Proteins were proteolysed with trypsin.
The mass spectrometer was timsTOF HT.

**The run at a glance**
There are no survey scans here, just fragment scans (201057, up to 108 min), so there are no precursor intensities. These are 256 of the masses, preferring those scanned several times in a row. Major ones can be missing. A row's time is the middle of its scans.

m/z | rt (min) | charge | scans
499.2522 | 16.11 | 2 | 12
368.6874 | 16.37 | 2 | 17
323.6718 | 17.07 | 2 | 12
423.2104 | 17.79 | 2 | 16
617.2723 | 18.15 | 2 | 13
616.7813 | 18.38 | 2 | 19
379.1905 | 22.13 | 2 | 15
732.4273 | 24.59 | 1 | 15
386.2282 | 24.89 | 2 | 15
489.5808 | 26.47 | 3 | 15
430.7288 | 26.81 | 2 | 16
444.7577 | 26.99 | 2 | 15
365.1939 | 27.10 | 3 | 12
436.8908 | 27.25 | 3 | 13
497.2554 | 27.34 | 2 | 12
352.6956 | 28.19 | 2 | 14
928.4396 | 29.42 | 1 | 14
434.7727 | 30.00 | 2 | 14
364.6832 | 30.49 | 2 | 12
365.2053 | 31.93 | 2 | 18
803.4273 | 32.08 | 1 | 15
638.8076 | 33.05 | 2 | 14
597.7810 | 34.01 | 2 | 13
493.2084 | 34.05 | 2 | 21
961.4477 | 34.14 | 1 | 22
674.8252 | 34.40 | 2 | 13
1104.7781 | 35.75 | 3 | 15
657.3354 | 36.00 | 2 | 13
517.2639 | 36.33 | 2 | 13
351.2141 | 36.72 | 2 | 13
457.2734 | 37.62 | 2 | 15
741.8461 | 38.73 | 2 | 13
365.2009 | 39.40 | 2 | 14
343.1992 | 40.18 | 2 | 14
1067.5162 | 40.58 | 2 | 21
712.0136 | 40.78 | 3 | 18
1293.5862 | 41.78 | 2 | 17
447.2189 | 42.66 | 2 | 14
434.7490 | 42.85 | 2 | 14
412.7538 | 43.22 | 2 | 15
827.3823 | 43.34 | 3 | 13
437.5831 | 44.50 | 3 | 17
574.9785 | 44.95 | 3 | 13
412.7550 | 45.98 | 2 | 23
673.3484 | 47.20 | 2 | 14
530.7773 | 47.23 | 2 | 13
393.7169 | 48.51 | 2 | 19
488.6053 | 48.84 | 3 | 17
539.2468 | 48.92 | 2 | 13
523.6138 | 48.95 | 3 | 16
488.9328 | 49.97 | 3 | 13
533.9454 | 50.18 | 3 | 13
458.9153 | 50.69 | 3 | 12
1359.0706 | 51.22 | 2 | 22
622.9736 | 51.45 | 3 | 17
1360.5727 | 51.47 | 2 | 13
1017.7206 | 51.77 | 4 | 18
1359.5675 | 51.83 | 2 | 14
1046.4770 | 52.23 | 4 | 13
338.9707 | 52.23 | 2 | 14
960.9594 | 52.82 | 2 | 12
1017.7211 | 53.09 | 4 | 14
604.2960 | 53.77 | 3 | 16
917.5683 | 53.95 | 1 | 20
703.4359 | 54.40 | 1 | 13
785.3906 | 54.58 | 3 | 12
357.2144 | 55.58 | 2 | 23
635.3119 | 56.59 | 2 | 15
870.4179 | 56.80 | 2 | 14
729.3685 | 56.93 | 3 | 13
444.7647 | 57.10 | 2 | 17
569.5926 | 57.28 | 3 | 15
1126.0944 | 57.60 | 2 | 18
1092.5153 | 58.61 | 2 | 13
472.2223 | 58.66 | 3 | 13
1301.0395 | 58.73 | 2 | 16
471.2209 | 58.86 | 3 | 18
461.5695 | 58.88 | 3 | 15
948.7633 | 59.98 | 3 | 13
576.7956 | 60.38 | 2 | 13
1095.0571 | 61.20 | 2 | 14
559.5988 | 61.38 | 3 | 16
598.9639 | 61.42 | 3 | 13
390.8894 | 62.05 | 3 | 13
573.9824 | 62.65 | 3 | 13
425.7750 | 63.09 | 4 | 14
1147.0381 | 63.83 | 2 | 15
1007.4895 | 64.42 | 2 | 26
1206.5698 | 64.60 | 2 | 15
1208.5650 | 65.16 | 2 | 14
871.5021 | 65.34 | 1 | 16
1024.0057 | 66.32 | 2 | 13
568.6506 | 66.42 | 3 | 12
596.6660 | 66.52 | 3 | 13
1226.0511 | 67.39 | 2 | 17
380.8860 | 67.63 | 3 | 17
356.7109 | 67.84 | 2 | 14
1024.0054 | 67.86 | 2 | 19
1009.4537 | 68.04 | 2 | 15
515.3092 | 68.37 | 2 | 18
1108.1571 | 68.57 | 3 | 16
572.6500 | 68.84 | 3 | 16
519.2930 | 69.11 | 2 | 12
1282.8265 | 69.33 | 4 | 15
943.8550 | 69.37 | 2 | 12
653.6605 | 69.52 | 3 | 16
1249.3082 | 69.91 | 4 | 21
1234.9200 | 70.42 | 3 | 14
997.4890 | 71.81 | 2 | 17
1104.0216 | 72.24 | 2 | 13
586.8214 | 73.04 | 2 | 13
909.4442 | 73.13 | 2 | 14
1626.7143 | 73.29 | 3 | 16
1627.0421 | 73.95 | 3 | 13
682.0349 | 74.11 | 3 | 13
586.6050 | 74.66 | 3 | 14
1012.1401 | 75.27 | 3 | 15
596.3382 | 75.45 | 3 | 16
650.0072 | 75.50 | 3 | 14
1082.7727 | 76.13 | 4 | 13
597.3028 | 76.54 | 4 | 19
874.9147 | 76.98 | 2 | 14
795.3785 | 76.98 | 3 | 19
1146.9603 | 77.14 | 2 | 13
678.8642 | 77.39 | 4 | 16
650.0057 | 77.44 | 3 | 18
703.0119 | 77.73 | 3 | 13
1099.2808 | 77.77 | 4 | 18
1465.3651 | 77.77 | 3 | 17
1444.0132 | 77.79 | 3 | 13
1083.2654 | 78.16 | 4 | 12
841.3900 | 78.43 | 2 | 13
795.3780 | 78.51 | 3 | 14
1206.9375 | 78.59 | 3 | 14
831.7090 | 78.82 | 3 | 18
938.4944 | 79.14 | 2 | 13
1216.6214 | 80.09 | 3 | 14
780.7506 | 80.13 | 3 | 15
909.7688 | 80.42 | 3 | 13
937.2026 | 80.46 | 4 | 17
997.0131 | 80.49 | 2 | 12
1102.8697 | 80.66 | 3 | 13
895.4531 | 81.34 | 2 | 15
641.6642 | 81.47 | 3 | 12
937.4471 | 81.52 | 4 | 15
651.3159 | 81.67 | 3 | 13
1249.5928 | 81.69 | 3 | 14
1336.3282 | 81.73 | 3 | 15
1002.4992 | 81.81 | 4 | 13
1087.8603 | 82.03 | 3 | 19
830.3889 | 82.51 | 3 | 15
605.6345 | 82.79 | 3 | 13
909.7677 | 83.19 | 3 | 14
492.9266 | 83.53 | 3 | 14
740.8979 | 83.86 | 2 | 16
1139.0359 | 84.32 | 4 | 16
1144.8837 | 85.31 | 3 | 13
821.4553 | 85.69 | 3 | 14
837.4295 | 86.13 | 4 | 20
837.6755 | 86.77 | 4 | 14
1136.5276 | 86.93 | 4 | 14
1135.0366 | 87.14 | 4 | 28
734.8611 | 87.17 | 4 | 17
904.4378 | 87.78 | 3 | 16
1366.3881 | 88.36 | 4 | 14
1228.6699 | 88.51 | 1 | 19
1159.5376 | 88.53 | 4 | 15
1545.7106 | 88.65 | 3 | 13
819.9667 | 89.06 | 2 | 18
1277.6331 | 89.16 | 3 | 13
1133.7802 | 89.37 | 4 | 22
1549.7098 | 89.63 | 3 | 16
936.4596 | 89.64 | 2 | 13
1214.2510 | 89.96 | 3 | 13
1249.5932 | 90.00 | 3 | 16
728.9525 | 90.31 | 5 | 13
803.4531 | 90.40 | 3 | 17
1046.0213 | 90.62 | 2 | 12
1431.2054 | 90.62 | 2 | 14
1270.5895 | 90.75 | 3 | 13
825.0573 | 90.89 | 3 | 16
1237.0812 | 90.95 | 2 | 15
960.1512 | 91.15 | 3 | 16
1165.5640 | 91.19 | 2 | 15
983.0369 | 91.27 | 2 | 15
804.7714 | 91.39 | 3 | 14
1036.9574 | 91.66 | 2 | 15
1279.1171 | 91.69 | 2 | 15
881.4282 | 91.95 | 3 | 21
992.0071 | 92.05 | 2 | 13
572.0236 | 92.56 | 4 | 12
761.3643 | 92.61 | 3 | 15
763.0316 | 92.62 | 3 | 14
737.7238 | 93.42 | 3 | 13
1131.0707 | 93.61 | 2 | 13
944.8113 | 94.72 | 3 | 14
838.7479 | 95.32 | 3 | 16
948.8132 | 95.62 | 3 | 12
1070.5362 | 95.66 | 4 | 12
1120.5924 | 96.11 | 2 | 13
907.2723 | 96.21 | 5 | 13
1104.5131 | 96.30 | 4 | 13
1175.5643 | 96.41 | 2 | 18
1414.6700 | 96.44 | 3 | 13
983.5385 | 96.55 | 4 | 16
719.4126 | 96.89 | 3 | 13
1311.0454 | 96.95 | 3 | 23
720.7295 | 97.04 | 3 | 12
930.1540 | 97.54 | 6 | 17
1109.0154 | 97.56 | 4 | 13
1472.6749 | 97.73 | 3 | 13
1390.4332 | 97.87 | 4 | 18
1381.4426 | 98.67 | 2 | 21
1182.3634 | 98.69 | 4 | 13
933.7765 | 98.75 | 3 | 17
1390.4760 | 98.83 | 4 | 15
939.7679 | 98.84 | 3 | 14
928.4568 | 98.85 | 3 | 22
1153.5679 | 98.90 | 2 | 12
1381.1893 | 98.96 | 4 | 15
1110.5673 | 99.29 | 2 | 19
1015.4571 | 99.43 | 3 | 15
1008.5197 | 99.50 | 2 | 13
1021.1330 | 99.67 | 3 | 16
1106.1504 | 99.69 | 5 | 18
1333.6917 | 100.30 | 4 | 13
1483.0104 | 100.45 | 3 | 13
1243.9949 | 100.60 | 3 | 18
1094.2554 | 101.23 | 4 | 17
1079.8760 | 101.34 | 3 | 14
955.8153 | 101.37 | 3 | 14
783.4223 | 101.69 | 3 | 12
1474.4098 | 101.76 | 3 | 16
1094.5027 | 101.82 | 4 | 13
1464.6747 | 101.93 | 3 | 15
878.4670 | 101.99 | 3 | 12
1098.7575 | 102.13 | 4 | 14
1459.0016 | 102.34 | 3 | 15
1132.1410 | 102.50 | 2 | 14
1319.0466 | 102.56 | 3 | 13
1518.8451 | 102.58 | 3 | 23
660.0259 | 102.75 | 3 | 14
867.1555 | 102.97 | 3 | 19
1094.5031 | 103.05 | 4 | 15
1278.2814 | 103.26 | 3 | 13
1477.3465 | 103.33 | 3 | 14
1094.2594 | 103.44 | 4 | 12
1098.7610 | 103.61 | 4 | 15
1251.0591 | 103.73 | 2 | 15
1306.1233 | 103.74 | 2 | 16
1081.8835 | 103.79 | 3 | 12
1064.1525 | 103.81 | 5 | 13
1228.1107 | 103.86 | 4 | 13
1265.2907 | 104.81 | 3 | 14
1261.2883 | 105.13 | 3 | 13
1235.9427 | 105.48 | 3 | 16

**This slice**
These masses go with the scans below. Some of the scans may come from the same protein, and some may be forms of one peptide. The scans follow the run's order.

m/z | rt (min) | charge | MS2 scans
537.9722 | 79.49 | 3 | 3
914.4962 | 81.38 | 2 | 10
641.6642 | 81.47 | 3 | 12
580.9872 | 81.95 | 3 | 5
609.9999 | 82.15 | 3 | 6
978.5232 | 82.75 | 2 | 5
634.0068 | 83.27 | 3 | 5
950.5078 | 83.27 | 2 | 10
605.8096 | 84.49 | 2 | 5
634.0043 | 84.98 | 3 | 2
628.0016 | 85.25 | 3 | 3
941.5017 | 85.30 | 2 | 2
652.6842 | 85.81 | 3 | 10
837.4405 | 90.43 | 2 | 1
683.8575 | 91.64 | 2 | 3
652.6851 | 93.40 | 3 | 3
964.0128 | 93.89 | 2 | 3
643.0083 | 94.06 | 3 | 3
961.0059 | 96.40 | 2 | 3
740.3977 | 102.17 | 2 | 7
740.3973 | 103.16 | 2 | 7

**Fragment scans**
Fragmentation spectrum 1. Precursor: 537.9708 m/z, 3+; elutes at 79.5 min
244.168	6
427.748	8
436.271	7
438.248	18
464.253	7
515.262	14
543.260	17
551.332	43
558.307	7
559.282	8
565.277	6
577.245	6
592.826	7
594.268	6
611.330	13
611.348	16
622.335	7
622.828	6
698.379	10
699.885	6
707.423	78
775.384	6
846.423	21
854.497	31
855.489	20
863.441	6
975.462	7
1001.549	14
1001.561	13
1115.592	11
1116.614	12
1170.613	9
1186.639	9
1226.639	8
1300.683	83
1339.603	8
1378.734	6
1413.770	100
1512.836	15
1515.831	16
Fragment matches:
- 244.168: y2
- 427.748: y8^2
- 438.248: y4
- 551.332: y5
- 558.307: y10^2
- 611.348: b7
- 622.335: y12^2
- 707.423: y7
- 854.497: y8
- 1001.561: y9
- 1186.639: y11
- 1226.639: y12-17
- 1300.683: y13
- 1413.770: y14
- 1512.836: y15
Sequence: VVIGGANFFGVLGHPK (99%)

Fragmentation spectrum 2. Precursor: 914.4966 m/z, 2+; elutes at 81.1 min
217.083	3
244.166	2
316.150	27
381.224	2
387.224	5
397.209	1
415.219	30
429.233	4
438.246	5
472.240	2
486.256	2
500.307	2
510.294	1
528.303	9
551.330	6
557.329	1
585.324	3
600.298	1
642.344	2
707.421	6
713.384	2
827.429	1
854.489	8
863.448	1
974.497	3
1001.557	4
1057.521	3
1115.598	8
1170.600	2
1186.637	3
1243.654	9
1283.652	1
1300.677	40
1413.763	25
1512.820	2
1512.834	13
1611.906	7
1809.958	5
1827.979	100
Relative to scan 1, the neutral mass is about 216.09 Da heavier. The peaks in common include that scan's y5, y7, y8, y9, y11, y13, y14 and y15. Shifted by that mass: scan 1's b7 to 827.429 (b9 here).
Fragment matches:
- 217.083: b2
- 244.166: y2
- 316.150: b3
- 381.224: y3
- 387.224: a4
- 397.209: b4-18
- 415.219: b4
- 438.246: y4
- 500.307: a5
- 510.294: b5-18
- 528.303: b5
- 551.330: y5
- 557.329: a6
- 585.324: b6
- 642.344: b7
- 707.421: y7
- 713.384: b8
- 827.429: b9
- 854.489: y8
- 974.497: b10
- 1001.557: y9
- 1115.598: y10
- 1186.637: y11
- 1243.654: y12
- 1283.652: y13-17
- 1300.677: y13
- 1413.763: y14
- 1512.834: y15
- 1611.906: y16
- 1827.979: precursor
Sequence: SEVVIGGANFFGVLGHPK (99%)

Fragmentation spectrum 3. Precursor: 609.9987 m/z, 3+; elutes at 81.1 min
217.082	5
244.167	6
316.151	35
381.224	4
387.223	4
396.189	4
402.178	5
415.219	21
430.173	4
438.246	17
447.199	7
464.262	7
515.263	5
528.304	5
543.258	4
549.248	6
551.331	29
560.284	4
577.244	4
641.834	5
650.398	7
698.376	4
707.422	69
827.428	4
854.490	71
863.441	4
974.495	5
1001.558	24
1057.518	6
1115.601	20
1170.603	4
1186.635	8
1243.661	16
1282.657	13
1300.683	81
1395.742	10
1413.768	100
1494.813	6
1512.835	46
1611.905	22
Same neutral mass as scan 2, at another charge and at about the same time. Shared peaks include scan 2's y9, y10, y11, y12, y13, y14, y15 and y16.
Fragment matches:
- 217.082: b2
- 244.167: y2
- 316.151: b3
- 381.224: y3
- 387.223: a4
- 415.219: b4
- 438.246: y4
- 528.304: b5
- 551.331: y5
- 650.398: y6
- 707.422: y7
- 827.428: b9
- 854.490: y8
- 974.495: b10
- 1001.558: y9
- 1115.601: y10
- 1186.635: y11
- 1243.661: y12
- 1300.683: y13
- 1413.768: y14
- 1512.835: y15
- 1611.905: y16
Sequence: SEVVIGGANFFGVLGHPK (99%)

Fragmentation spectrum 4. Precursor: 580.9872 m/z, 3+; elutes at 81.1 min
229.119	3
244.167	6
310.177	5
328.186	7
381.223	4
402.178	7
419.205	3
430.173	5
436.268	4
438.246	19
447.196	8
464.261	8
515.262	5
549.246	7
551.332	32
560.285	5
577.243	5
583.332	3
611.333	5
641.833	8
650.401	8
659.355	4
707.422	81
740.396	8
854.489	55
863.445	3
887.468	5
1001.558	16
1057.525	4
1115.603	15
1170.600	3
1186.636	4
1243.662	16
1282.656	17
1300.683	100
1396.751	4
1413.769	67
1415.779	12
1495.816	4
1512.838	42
Against scan 3, the neutral mass is about 87.03 Da lighter. Recurring here: that scan's y8, y9, y10, y11, y12, y13, y14 and y15. Moved by the same mass: scan 3's b3 to 229.119 (b2 here), b4 to 328.186 (b3 here), b9 to 740.396 (b8 here), b10 to 887.468 (b9 here).
Fragment matches:
- 229.119: b2
- 244.167: y2
- 310.177: b3-18
- 328.186: b3
- 381.223: y3
- 438.246: y4
- 551.332: y5
- 650.401: y6
- 707.422: y7
- 740.396: b8
- 854.489: y8
- 887.468: b9
- 1001.558: y9
- 1115.603: y10
- 1186.636: y11
- 1243.662: y12
- 1300.683: y13
- 1396.751: y14-17
- 1413.769: y14
- 1495.816: y15-17
- 1512.838: y15
Sequence: EVVIGGANFFGVLGHPK (99%)

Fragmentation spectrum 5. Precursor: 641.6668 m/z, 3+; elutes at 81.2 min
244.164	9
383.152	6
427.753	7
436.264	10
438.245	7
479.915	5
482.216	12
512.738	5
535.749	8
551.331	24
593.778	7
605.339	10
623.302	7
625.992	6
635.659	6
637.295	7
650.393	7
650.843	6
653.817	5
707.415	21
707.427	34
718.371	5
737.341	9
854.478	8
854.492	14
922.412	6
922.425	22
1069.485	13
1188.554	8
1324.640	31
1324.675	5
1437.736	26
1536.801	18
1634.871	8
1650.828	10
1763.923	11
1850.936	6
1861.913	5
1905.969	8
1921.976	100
Fragment matches: no ion series assigned
Sequence: no reliable match

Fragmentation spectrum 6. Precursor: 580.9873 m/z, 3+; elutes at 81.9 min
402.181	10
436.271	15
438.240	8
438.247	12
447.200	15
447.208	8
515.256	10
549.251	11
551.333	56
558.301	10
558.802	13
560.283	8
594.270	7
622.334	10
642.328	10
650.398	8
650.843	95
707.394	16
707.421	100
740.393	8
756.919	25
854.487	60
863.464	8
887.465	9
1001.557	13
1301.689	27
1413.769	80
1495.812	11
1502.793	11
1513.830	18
The same precursor as scan 4. Recurring here: that scan's b9, y4, y5, y6, y7, y8, y9 and y14.
Fragment matches:
- 438.247: y4
- 551.333: y5
- 558.301: y10^2
- 558.802: y10^2+i
- 622.334: y12^2
- 642.328: y13-17^2
- 650.398: y6
- 650.843: y13^2
- 707.394: y14^2
- 707.421: y7
- 740.393: b8
- 756.919: y15^2
- 854.487: y8
- 887.465: b9
- 1001.557: y9
- 1413.769: y14
- 1495.812: y15-17
Sequence: EVVIGGANFFGVLGHPK (99%)

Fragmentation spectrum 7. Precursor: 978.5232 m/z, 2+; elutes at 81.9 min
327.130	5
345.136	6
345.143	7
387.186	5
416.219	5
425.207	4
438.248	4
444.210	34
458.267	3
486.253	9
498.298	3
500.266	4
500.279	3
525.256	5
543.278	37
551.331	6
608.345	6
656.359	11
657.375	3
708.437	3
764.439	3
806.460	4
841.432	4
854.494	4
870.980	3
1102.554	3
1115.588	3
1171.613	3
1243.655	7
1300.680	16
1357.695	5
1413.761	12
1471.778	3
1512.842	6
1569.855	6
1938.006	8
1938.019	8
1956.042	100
Against scan 2, this peptide measures about 128.05 Da heavier. Recurring here: scan 2's y4, y5, y8, y10, y12, y13, y14 and y15. Shifted by that mass: scan 2's b2 to 345.143 (b3 here), b3 to 444.210 (b4 here), b4 to 543.278 (b5 here), b5 to 656.359 (b6 here), b8 to 841.432 (b9 here).
Fragment matches:
- 327.130: b3-18
- 345.143: b3
- 438.248: y4
- 444.210: b4
- 543.278: b5
- 551.331: y5
- 656.359: b6
- 806.460: y16^2
- 841.432: b9
- 854.494: y8
- 870.980: y17^2
- 1102.554: b11
- 1115.588: y10
- 1243.655: y12
- 1300.680: y13
- 1413.761: y14
- 1512.842: y15
- 1956.042: precursor
Sequence: [Carbamidomethyl]-ASEVVIGGANFFGVLGHPK (75%)

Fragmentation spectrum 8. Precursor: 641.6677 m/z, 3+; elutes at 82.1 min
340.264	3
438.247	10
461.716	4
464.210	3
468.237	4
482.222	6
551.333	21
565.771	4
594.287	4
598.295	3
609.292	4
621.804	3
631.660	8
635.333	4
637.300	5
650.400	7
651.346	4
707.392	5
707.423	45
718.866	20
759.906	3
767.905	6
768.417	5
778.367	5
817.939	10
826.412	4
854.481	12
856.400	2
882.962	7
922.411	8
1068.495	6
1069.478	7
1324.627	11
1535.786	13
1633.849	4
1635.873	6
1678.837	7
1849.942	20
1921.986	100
Fragment matches:
- 438.247: y4
- 551.333: y5
- 650.400: y6
- 707.392: y14^2
- 707.423: y7
- 854.481: y8
- 882.962: y17^2
- 922.411: b10
- 1069.478: b11
Sequence: ASEVVIGGANFFGVLGHPK plus an aluminium ion in place of three protons (+23.958 Da), site not determined (40%)

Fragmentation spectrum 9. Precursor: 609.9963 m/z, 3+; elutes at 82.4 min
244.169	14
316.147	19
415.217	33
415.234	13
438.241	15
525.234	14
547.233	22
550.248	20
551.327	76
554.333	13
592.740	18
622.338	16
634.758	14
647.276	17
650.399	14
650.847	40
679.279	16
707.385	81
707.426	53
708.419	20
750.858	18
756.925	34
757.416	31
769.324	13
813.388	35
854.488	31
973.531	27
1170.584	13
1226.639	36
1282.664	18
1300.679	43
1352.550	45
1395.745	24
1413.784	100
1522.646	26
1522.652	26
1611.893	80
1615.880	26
Same precursor as scan 3. Recurring here: scan 3's y4, y5, y6, y7, y8, y13, y14 and y16.
Fragment matches:
- 244.169: y2
- 316.147: b3
- 415.217: b4
- 438.241: y4
- 551.327: y5
- 622.338: y12^2
- 650.399: y6
- 650.847: y13^2
- 707.385: y14^2
- 707.426: y7
- 756.925: y15^2
- 854.488: y8
- 1226.639: y12-17
- 1300.679: y13
- 1413.784: y14
- 1611.893: y16
Sequence: SEVVIGGANFFGVLGHPK (99%)

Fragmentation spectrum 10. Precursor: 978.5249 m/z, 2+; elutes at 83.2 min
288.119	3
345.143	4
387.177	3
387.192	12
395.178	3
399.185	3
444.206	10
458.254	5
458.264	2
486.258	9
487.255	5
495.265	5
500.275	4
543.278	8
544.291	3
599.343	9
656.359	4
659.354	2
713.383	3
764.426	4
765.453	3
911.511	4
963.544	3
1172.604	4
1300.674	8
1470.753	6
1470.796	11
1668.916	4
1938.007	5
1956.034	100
Fragment matches:
- 288.119: b3
- 387.192: b4
- 458.264: a5
- 486.258: b5
- 495.265: y4
- 599.343: b6
- 656.359: b7
- 713.383: b8
- 911.511: y8
- 1172.604: y10
- 1300.674: y12
- 1470.796: y14
- 1668.916: y16
- 1956.034: precursor
Sequence: ASEVVIGGANFFGVLGH[Carbamidomethyl]PK (60%) or ASEVVIGGANFFGVLGHPK[Carbamidomethyl] (10%)
Too few site-determining ions to place the modification firmly.

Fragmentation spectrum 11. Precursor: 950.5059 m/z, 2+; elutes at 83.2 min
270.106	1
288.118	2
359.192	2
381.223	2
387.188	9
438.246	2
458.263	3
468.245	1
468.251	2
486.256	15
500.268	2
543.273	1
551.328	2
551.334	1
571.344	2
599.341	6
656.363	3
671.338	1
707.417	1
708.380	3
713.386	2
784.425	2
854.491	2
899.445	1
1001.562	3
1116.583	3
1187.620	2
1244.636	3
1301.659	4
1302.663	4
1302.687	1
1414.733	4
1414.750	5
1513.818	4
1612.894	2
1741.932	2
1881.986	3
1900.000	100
Against scan 2, this peptide measures about 72.02 Da heavier. The peaks in common include that scan's y3, y4, y5, y7, y8 and y9. Shifted by that mass: that scan's b9 to 899.445 (b10 here), y10 to 1187.620 (y11 here).
Fragment matches:
- 270.106: b3-18
- 288.118: b3
- 359.192: a4
- 381.223: y3
- 387.188: b4
- 438.246: y4
- 458.263: a5
- 468.245: b5-18
- 486.256: b5
- 551.328: y5
- 571.344: a6
- 599.341: b6
- 656.363: b7
- 707.417: y7
- 713.386: b8
- 784.425: b9
- 854.491: y8
- 899.445: b10
- 1001.562: y9
- 1116.583: y10
- 1187.620: y11
- 1244.636: y12
- 1301.659: y13
- 1302.663: y13+i
- 1414.750: y14
- 1513.818: y15
- 1612.894: y16
- 1741.932: y17
- 1900.000: precursor
Sequence: ASEVVIGGAN[Deamidated]FFGVLGHPK (99%)

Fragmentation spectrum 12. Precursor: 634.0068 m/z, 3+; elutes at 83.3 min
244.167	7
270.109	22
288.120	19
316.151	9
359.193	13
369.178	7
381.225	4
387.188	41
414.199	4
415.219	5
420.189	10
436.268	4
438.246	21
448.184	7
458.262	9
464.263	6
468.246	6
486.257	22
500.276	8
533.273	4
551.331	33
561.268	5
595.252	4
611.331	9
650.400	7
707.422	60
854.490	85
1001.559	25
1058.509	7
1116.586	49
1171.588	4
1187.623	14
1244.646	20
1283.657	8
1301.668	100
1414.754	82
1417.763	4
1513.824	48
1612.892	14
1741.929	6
Same neutral mass as scan 11, at another charge and at about the same time. Shared peaks include that scan's y10, y11, y12, y13, y14, y15, y16 and y17.
Fragment matches:
- 244.167: y2
- 270.109: b3-18
- 288.120: b3
- 316.151: int SEV
- 359.193: a4
- 369.178: b4-18
- 381.225: y3
- 387.188: b4
- 415.219: int SEVV
- 438.246: y4
- 458.262: a5
- 468.246: b5-18
- 486.257: b5
- 551.331: y5
- 650.400: y6
- 707.422: y7
- 854.490: y8
- 1001.559: y9
- 1116.586: y10
- 1187.623: y11
- 1244.646: y12
- 1301.668: y13
- 1414.754: y14
- 1513.824: y15
- 1612.892: y16
- 1741.929: y17
Sequence: ASEVVIGGAN[Deamidated]FFGVLGHPK (99%)

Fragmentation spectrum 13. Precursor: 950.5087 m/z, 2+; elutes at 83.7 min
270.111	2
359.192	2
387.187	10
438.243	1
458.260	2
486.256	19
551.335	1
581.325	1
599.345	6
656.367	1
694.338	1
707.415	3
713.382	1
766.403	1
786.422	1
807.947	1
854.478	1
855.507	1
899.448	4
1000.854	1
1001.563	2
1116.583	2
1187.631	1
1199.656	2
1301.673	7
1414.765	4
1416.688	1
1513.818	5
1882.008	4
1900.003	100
The same neutral mass as scan 12, in a different charge state and at about the same time. Shared peaks include scan 12's y7, y8, y9, y10, y11, y13, y14 and y15.
Fragment matches:
- 270.111: b3-18
- 359.192: a4
- 387.187: b4
- 438.243: y4
- 458.260: a5
- 486.256: b5
- 551.335: y5
- 581.325: b6-18
- 599.345: b6
- 656.367: b7
- 707.415: y7
- 713.382: b8
- 766.403: b9-18
- 854.478: y8
- 899.448: b10
- 1001.563: y9
- 1116.583: y10
- 1187.631: y11
- 1301.673: y13
- 1414.765: y14
- 1513.818: y15
- 1900.003: precursor
Sequence: ASEVVIGGAN[Deamidated]FFGVLGHPK (99%)

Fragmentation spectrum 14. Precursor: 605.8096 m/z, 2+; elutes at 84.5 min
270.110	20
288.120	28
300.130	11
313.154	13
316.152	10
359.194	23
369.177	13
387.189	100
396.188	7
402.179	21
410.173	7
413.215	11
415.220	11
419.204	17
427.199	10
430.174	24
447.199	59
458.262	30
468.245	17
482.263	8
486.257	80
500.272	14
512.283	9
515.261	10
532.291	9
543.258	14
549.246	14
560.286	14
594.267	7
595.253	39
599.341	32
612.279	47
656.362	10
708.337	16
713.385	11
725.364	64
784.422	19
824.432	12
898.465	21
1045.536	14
Compared with scan 11, the neutral mass is about 689.39 Da lighter. Recurring here: that scan's b3, b4, b5, b6, b7, b8 and b9. Moved by the same mass: that scan's y10 to 427.199 (y3 here), y13 to 612.279 (y6 here), y14 to 725.364 (y7 here), y15 to 824.432 (y8 here).
Fragment matches:
- 270.110: b3-18
- 288.120: b3
- 300.130: int GGAN
- 313.154: y2
- 316.152: int SEV
- 359.194: a4
- 369.177: b4-18
- 387.189: b4
- 410.173: y3-17
- 415.220: int SEVV
- 427.199: y3
- 458.262: a5
- 468.245: b5-18
- 486.257: b5
- 595.253: y6-17
- 599.341: b6
- 612.279: y6
- 656.362: b7
- 708.337: y7-17
- 713.385: b8
- 725.364: y7
- 784.422: b9
- 824.432: y8
- 898.465: b10
- 1045.536: b11
Sequence: ASEVVIGGANFF (99%)

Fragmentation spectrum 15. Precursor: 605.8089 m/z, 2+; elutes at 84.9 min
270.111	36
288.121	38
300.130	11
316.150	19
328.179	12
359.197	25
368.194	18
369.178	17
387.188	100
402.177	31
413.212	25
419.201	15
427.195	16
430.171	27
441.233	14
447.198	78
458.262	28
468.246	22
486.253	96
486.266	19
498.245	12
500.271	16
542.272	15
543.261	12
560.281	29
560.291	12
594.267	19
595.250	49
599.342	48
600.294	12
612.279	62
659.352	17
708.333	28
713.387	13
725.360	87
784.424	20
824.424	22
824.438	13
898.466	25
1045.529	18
The same precursor as scan 14 and at about the same time. Shared peaks include that scan's b8, b9, b10, b11, y3, y6, y7 and y8.
Fragment matches:
- 270.111: b3-18
- 288.121: b3
- 300.130: int GGAN
- 316.150: int SEV
- 369.178: b4-18
- 387.188: b4
- 427.195: y3
- 458.262: a5
- 468.246: b5-18
- 486.253: b5
- 595.250: y6-17
- 599.342: b6
- 612.279: y6
- 708.333: y7-17
- 713.387: b8
- 725.360: y7
- 784.424: b9
- 824.424: y8
- 898.466: b10
- 1045.529: b11
Sequence: ASEVVIGGANFF (99%)

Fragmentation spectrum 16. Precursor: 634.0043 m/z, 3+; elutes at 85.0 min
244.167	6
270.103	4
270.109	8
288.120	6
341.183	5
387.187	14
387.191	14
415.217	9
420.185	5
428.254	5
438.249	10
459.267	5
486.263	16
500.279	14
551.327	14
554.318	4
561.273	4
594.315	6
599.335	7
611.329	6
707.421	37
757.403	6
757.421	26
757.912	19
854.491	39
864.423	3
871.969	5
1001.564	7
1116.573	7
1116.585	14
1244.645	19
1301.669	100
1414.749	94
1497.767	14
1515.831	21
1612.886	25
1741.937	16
The same neutral mass as scan 11, in a different charge state, but 2 min later. Recurring here: that scan's y8, y9, y10, y12, y13, y14, y16 and y17.
Fragment matches:
- 244.167: y2
- 270.109: b3-18
- 288.120: b3
- 387.187: b4
- 415.217: int SEVV
- 438.249: y4
- 486.263: b5
- 551.327: y5
- 594.315: y11^2
- 599.335: b6
- 707.421: y7
- 757.403: y15^2
- 854.491: y8
- 1001.564: y9
- 1116.585: y10
- 1244.645: y12
- 1301.669: y13
- 1414.749: y14
- 1612.886: y16
- 1741.937: y17
Sequence: ASEVVIGGAN[Deamidated]FFGVLGHPK (99%)

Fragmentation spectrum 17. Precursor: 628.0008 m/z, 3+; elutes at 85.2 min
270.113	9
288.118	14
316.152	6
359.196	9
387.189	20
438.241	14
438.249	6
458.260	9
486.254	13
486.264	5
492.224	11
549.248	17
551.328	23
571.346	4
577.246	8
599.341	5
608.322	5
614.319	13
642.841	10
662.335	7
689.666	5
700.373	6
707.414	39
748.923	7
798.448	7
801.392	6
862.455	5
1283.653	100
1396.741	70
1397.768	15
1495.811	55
Fragment matches:
- 270.113: b3-18
- 288.118: b3
- 316.152: int SEV
- 387.189: b4
- 438.249: y4
- 458.260: a5
- 486.254: b5
- 551.328: y5
- 571.346: a6
- 599.341: b6
- 707.414: y7
- 862.455: y17^2
- 1283.653: y13
- 1396.741: y14
- 1495.811: y15
Sequence: ASEVVIGGAN[Ammonia-loss]FFGVLGHPK (35%)

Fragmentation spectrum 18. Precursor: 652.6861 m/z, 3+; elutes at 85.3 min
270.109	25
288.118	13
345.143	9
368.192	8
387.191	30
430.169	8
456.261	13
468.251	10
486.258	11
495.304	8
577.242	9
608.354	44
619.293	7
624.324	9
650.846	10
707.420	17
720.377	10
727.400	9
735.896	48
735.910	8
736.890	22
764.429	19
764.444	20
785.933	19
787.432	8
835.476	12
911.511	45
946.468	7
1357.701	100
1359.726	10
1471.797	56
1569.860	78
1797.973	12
Relative to scan 13, the neutral mass is about 56.03 Da heavier. Recurring here: scan 13's b4 and b5. Shifted by that mass: that scan's y13 to 1357.701, y15 to 1569.860.
Fragment matches:
- 270.109: b3-18
- 288.118: b3
- 387.191: b4
- 456.261: y8^2
- 468.251: b5-18
- 486.258: b5
- 608.354: y5
- 650.846: y12^2
- 707.420: y6
- 735.896: y14^2
- 764.444: y7
- 911.511: y8
- 1357.701: y13
- 1569.860: y15
- 1797.973: y17
Sequence: ASEVVIGGANFFGVLGH[Carbamidomethyl]PK (60%) or ASEVVIGGANFFGVLGHPK[Carbamidomethyl] (10%)
Too few site-determining ions to place the modification firmly.

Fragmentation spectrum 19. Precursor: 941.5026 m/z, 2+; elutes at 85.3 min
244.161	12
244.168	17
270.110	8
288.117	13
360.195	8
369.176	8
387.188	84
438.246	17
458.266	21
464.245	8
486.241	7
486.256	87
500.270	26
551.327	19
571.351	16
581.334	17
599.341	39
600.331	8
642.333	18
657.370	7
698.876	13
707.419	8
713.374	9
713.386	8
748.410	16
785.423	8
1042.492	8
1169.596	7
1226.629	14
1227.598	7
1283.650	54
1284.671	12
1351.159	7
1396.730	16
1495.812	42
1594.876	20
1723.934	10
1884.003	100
Compared with scan 16, this peptide measures about 18.00 Da lighter. Shared peaks include that scan's b3, b4, b5, b6, y2, y4, y5 and y7. Moved by the same mass, divided by the ion's charge: scan 16's y12 to 1226.629, y13 to 1283.650, y14 to 1396.730, y15^2 to 748.410, y16 to 1594.876.
Fragment matches:
- 244.168: y2
- 270.110: b3-18
- 288.117: b3
- 369.176: b4-18
- 387.188: b4
- 438.246: y4
- 486.256: b5
- 551.327: y5
- 581.334: b6-18
- 599.341: b6
- 642.333: y13^2
- 698.876: y14^2
- 707.419: y7
- 713.386: b8
- 748.410: y15^2
- 1169.596: y11
- 1226.629: y12
- 1283.650: y13
- 1396.730: y14
- 1495.812: y15
- 1594.876: y16
- 1723.934: y17
Sequence: ASEVVIGGAN[Ammonia-loss]FFGVLGHPK (70%)

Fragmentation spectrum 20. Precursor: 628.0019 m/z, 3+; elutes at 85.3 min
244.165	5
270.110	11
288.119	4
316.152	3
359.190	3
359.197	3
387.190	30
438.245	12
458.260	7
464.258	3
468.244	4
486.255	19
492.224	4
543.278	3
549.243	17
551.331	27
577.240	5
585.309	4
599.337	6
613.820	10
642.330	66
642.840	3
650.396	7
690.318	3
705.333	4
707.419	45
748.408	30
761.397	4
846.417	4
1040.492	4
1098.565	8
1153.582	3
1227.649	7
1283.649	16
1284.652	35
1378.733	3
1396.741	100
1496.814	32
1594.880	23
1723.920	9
Compared with scan 16, this peptide measures about 18.01 Da lighter. The peaks in common include that scan's b3, b4, b5, b6, y2, y4, y5 and y7. Moved by the same mass, divided by the ion's charge: that scan's y10 to 1098.565, y11^2 to 585.309, y13 to 1283.649, y14 to 1396.741, y15^2 to 748.408.
Fragment matches:
- 244.165: y2
- 270.110: b3-18
- 288.119: b3
- 316.152: int SEV
- 359.190: a4
- 387.190: b4
- 438.245: y4
- 458.260: a5
- 468.244: b5-18
- 486.255: b5
- 551.331: y5
- 585.309: y11^2
- 599.337: b6
- 613.820: y12^2
- 642.330: y13^2
- 650.396: y6
- 707.419: y7
- 748.408: y15^2
- 1098.565: y10
- 1283.649: y13
- 1396.741: y14
- 1594.880: y16
- 1723.920: y17
Sequence: ASEVVIGGAN[Ammonia-loss]FFGVLGHPK (70%)

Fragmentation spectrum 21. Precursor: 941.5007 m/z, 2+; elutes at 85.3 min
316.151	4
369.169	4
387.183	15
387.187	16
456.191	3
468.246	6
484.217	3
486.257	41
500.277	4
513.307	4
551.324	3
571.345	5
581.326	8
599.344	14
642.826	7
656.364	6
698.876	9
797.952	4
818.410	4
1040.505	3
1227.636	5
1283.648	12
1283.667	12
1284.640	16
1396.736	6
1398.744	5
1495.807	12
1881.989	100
Fragment matches:
- 316.151: int SEV
- 387.187: b4
- 468.246: b5-18
- 486.257: b5
- 551.324: y5
- 571.345: a6
- 581.326: b6-18
- 599.344: b6
- 656.364: b7
- 698.876: y14^2
- 797.952: y16^2
- 1283.648: y13
- 1284.640: y13+i
- 1396.736: y14
- 1495.807: y15
- 1881.989: precursor
Sequence: ASEVVIGGAN[Ammonia-loss]FFGVLGHPK (35%)

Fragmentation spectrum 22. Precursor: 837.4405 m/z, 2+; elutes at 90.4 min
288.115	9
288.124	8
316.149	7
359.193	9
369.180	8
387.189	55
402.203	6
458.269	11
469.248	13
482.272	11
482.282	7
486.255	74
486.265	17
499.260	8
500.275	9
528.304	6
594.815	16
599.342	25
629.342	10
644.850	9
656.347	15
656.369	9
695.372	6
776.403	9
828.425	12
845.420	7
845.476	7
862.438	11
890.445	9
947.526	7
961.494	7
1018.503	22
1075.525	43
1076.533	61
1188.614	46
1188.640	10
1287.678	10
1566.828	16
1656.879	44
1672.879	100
Compared with scan 14, the neutral mass is about 463.26 Da heavier. The peaks in common include that scan's b3, b4, b5, b6 and b7. Moved by the same mass: that scan's y2 to 776.403 (y7 here), y3 to 890.445 (y8 here), y6 to 1075.525 (y11 here), y7 to 1188.614 (y12 here), y8 to 1287.678 (y13 here).
Fragment matches:
- 288.115: b3
- 316.149: int SEV
- 359.193: a4
- 369.180: b4-18
- 387.189: b4
- 482.272: y5
- 486.255: b5
- 594.815: y12^2
- 599.342: b6
- 629.342: y6
- 656.369: b7
- 695.372: b8-18
- 776.403: y7
- 828.425: precursor-18^2
- 890.445: y8
- 961.494: y9
- 1018.503: y10
- 1075.525: y11
- 1188.614: y12
- 1287.678: y13
Sequence: ASEVVIGGANFFGVLGH (99%)

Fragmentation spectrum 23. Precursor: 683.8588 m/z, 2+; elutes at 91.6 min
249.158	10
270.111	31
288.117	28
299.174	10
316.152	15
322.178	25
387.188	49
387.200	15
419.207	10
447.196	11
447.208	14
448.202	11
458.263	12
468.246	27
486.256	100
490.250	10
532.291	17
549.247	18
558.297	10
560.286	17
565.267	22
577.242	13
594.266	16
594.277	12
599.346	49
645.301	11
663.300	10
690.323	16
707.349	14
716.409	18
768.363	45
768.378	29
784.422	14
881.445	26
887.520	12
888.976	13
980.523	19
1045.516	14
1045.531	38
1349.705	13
Relative to scan 14, the neutral mass is about 156.10 Da heavier. Recurring here: scan 14's b3, b4, b5, b6, b9 and b11. Shifted by that mass: scan 14's y6 to 768.363 (y8 here), y7 to 881.445 (y9 here), y8 to 980.523 (y10 here).
Fragment matches:
- 270.111: b3-18
- 288.117: b3
- 299.174: int IGGA
- 316.152: int SEV
- 322.178: y3
- 387.188: b4
- 458.263: a5
- 468.246: b5-18
- 486.256: b5
- 599.346: b6
- 768.363: y8
- 784.422: b9
- 881.445: y9
- 980.523: y10
- 1045.531: b11
Sequence: ASEVVIGGANFFGV (90%)

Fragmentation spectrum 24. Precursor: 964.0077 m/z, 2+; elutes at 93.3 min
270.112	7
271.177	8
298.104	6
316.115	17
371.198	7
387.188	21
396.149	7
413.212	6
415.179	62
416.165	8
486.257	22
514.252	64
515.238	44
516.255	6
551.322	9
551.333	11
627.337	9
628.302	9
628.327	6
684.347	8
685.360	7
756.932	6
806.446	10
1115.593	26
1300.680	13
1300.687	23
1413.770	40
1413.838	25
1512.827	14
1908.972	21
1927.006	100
Fragment matches:
- 298.104: b3-18
- 316.115: b3
- 387.188: a4
- 415.179: b4
- 486.257: a5
- 514.252: b5
- 551.333: y5
- 627.337: b6
- 684.347: b7
- 756.932: y15^2
- 806.446: y16^2
- 1115.593: y10
- 1300.680: y13
- 1413.770: y14
- 1512.827: y15
- 1927.006: precursor
Sequence: [Formyl]-ASEVVIGGANFFGVLGHPK (35%)

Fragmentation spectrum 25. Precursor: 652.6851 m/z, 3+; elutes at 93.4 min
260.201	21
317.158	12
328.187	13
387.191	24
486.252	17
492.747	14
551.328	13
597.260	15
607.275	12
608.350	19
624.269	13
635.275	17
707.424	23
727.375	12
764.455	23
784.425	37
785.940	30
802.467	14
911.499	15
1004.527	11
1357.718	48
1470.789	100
Fragment matches:
- 328.187: int EVV
- 387.191: b4
- 486.252: b5
- 608.350: y5
- 707.424: y6
- 727.375: y14-17^2
- 764.455: y7
- 784.425: b9
- 911.499: y8
- 1357.718: y13
- 1470.789: y14
Sequence: ASEVVIGGANFFGVLGH[Carbamidomethyl]PK (30%)

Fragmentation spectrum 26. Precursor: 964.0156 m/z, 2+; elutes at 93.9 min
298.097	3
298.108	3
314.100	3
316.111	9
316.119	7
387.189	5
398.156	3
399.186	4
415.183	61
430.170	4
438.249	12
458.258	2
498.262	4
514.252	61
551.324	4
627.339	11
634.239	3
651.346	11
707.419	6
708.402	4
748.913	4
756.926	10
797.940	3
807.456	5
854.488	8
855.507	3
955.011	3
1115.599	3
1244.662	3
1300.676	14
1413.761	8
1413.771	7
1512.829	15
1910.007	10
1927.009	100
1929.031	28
Relative to scan 13, the neutral mass is about 27.01 Da heavier. Shared peaks include that scan's y4, y5, y7 and y8.
Fragment matches:
- 298.108: b3-18
- 316.111: b3
- 387.189: a4
- 415.183: b4
- 438.249: y4
- 514.252: b5
- 551.324: y5
- 627.339: b6
- 707.419: y7
- 756.926: y15^2
- 797.940: y16-17^2
- 854.488: y8
- 955.011: precursor-18^2
- 1115.599: y10
- 1300.676: y13
- 1413.761: y14
- 1512.829: y15
- 1927.009: precursor
Sequence: [Formyl]-ASEVVIGGANFFGVLGHPK (85%)

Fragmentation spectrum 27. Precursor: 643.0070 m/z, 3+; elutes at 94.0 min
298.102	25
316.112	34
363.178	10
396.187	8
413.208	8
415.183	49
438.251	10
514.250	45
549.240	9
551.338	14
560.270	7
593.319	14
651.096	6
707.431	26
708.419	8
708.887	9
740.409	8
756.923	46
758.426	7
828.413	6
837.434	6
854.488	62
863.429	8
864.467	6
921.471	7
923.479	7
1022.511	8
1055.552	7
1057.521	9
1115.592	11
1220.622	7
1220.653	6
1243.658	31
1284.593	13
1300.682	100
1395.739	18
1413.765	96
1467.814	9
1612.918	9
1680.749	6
The same neutral mass as scan 26, in a different charge state and at about the same time. Shared peaks include that scan's b5, y4, y7, y8, y10, y13, y14 and y15^2.
Fragment matches:
- 298.102: b3-18
- 316.112: b3
- 415.183: b4
- 438.251: y4
- 514.250: b5
- 551.338: y5
- 707.431: y7
- 756.923: y15^2
- 854.488: y8
- 1115.592: y10
- 1243.658: y12
- 1300.682: y13
- 1413.765: y14
Sequence: [Formyl]-ASEVVIGGANFFGVLGHPK (75%) or AS[Formyl]EVVIGGANFFGVLGHPK (10%)
Too few site-determining ions to place the modification firmly.

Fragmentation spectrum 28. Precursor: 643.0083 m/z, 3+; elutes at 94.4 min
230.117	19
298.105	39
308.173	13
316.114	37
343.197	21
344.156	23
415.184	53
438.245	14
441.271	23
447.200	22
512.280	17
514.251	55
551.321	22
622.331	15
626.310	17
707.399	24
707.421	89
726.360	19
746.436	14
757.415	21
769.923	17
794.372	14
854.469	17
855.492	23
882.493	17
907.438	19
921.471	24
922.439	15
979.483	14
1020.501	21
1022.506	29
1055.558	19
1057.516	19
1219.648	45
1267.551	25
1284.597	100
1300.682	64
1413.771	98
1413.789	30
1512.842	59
Fragment matches:
- 298.105: b3-18
- 308.173: int LGH
- 316.114: b3
- 415.184: b4
- 438.245: y4
- 441.271: int EVVI
- 514.251: b5
- 551.321: y5
- 622.331: y12^2
- 707.399: y14^2
- 707.421: y7
- 1300.682: y13
- 1413.771: y14
- 1512.842: y15
Sequence: [Formyl]-ASEVVIGGANFFGVLGHPK (35%)

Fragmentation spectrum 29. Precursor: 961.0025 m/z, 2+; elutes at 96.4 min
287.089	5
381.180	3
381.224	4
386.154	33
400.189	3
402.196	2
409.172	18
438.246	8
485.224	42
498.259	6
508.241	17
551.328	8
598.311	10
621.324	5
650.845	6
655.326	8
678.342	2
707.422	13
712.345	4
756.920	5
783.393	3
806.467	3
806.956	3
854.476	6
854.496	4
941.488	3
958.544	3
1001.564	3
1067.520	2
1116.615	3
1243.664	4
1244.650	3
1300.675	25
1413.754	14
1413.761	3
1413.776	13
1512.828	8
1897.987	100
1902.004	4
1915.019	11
Compared with scan 26, this peptide measures about 6.03 Da lighter. The peaks in common include scan 26's y4, y5, y7, y8, y13, y14, y15 and y15^2. Shifted by that mass: scan 26's b6 to 621.324.
Fragment matches:
- 381.224: y3
- 409.172: b4
- 438.246: y4
- 508.241: b5
- 551.328: y5
- 621.324: b6
- 650.845: y13^2
- 678.342: b7
- 707.422: y7
- 756.920: y15^2
- 806.467: y16^2
- 854.496: y8
- 1001.564: y9
- 1067.520: b11
- 1243.664: y12
- 1300.675: y13
- 1413.761: y14
- 1512.828: y15
Sequence: ASEVVIGGANFFGVLGHPK + a sodium ion in place of a proton (+21.982 Da) (site open) (90%)

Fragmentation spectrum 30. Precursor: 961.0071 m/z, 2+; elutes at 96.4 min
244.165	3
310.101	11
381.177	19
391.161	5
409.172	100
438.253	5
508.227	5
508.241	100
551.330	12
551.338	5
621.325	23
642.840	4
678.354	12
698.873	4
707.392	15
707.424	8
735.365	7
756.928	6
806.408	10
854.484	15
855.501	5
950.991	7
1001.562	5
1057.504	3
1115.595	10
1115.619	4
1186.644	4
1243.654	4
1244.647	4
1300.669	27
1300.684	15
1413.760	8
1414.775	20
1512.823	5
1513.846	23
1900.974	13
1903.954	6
Same precursor as scan 29 and at about the same time. Recurring here: scan 29's y7, y8, y9, y12, y13, y14, y15 and y15^2.
Fragment matches:
- 244.165: y2
- 310.101: b3
- 381.177: a4
- 391.161: b4-18
- 409.172: b4
- 438.253: y4
- 508.241: b5
- 551.330: y5
- 621.325: b6
- 678.354: b7
- 698.873: y14-17^2
- 707.392: y14^2
- 707.424: y7
- 735.365: b8
- 756.928: y15^2
- 806.408: b9
- 854.484: y8
- 1001.562: y9
- 1115.595: y10
- 1186.644: y11
- 1243.654: y12
- 1244.647: y12+i
- 1300.684: y13
- 1413.760: y14
- 1512.823: y15
Sequence: ASEVVIGGANFFGVLGHPK with a sodium ion in place of a proton (+21.982 Da); the site is not settled (90%)

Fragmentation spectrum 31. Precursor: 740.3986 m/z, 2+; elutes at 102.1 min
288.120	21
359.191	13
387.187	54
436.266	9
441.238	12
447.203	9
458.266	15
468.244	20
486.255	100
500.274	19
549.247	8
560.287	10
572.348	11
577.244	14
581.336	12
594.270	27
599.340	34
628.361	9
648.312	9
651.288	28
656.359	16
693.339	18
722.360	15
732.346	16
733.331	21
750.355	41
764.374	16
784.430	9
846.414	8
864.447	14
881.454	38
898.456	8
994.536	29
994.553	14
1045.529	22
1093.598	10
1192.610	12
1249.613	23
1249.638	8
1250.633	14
Against scan 23, this peptide measures about 113.08 Da heavier. Recurring here: scan 23's b3, b4, b5, b6, b9 and b11. Shifted by that mass: that scan's y8 to 881.454 (y9 here), y9 to 994.536 (y10 here), y10 to 1093.598 (y11 here).
Fragment matches:
- 288.120: b3
- 359.191: a4
- 387.187: b4
- 468.244: b5-18
- 486.255: b5
- 581.336: b6-18
- 599.340: b6
- 656.359: b7
- 784.430: b9
- 881.454: y9
- 898.456: b10
- 994.536: y10
- 1045.529: b11
- 1093.598: y11
- 1192.610: b12
- 1249.613: b13
Sequence: ASEVVIGGANFFGVL (99%)

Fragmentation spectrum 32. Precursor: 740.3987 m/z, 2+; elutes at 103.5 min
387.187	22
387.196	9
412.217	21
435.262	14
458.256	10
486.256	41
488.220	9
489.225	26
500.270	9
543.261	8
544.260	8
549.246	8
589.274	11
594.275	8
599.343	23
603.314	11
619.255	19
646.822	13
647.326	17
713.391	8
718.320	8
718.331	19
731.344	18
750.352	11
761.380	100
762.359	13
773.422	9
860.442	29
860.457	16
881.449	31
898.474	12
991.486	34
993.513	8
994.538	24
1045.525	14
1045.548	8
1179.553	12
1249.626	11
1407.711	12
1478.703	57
The same precursor as scan 31. Recurring here: that scan's b4, b5, b6, b10, b11, b13, y9 and y10.
Fragment matches:
- 387.187: b4
- 435.262: y4
- 486.256: b5
- 599.343: b6
- 713.391: b8
- 881.449: y9
- 898.474: b10
- 994.538: y10
- 1045.525: b11
- 1249.626: b13
Sequence: ASEVVIGGANFFGVL (99%)

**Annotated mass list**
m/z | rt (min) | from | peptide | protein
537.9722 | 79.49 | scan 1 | VVIGGANFFGVLGHPK | Virion protein (A0A6M4B7P5)
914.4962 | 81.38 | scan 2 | SEVVIGGANFFGVLGHPK | Virion protein (A0A6M4B7P5)
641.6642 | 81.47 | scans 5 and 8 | ASEVVIGGANFFGVLGHPK and an aluminium ion in place of three protons (+23.958 Da), position not fixed by the fragments (only a guess) | Virion protein (A0A6M4B7P5), if the peptide is right
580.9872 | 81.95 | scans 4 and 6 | EVVIGGANFFGVLGHPK | Virion protein (A0A6M4B7P5)
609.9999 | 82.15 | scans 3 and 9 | SEVVIGGANFFGVLGHPK | Virion protein (A0A6M4B7P5)
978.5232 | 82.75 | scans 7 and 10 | [Carbamidomethyl]-ASEVVIGGANFFGVLGHPK (uncertain) | Virion protein (A0A6M4B7P5), if the peptide is right
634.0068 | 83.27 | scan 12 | ASEVVIGGAN[Deamidated]FFGVLGHPK | Virion protein (A0A6M4B7P5)
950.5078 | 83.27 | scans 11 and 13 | ASEVVIGGAN[Deamidated]FFGVLGHPK | Virion protein (A0A6M4B7P5)
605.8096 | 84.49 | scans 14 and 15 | ASEVVIGGANFF | Virion protein (A0A6M4B7P5)
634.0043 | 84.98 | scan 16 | ASEVVIGGAN[Deamidated]FFGVLGHPK | Virion protein (A0A6M4B7P5)
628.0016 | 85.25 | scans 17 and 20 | ASEVVIGGAN[Ammonia-loss]FFGVLGHPK (uncertain) | Virion protein (A0A6M4B7P5), if the peptide is right
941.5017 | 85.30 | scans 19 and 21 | ASEVVIGGAN[Ammonia-loss]FFGVLGHPK (uncertain) | Virion protein (A0A6M4B7P5), if the peptide is right
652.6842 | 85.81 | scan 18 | ASEVVIGGANFFGVLGH[Carbamidomethyl]PK (uncertain) | Virion protein (A0A6M4B7P5), if the peptide is right
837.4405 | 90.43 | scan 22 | ASEVVIGGANFFGVLGH | Virion protein (A0A6M4B7P5)
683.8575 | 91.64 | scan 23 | ASEVVIGGANFFGV | Virion protein (A0A6M4B7P5)
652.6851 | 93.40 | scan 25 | ASEVVIGGANFFGVLGH[Carbamidomethyl]PK (only a guess) | Virion protein (A0A6M4B7P5), if the peptide is right
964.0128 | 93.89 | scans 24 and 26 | [Formyl]-ASEVVIGGANFFGVLGHPK | Virion protein (A0A6M4B7P5)
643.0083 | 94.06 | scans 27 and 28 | [Formyl]-ASEVVIGGANFFGVLGHPK (site uncertain) | Virion protein (A0A6M4B7P5)
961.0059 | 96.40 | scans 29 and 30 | ASEVVIGGANFFGVLGHPK with a sodium ion in place of a proton (+21.982 Da) (unlocalised) | Virion protein (A0A6M4B7P5)
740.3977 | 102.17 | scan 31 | ASEVVIGGANFFGVL | Virion protein (A0A6M4B7P5)
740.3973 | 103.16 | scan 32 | ASEVVIGGANFFGVL | Virion protein (A0A6M4B7P5)

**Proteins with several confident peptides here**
- Scans 1, 2, 3, 4, 6, 9, 11, 12, 13, 14, 15, 16, 22, 23, 26, 27, 29, 30, 31 and 32: 8 peptides of Virion protein (A0A6M4B7P5, Pseudomonas phage Epa15). These scans cover residues 74-92 of its 211 residues. Scans 7, 8, 10, 17, 18, 19, 20, 21, 24, 25 and 28 may belong here too.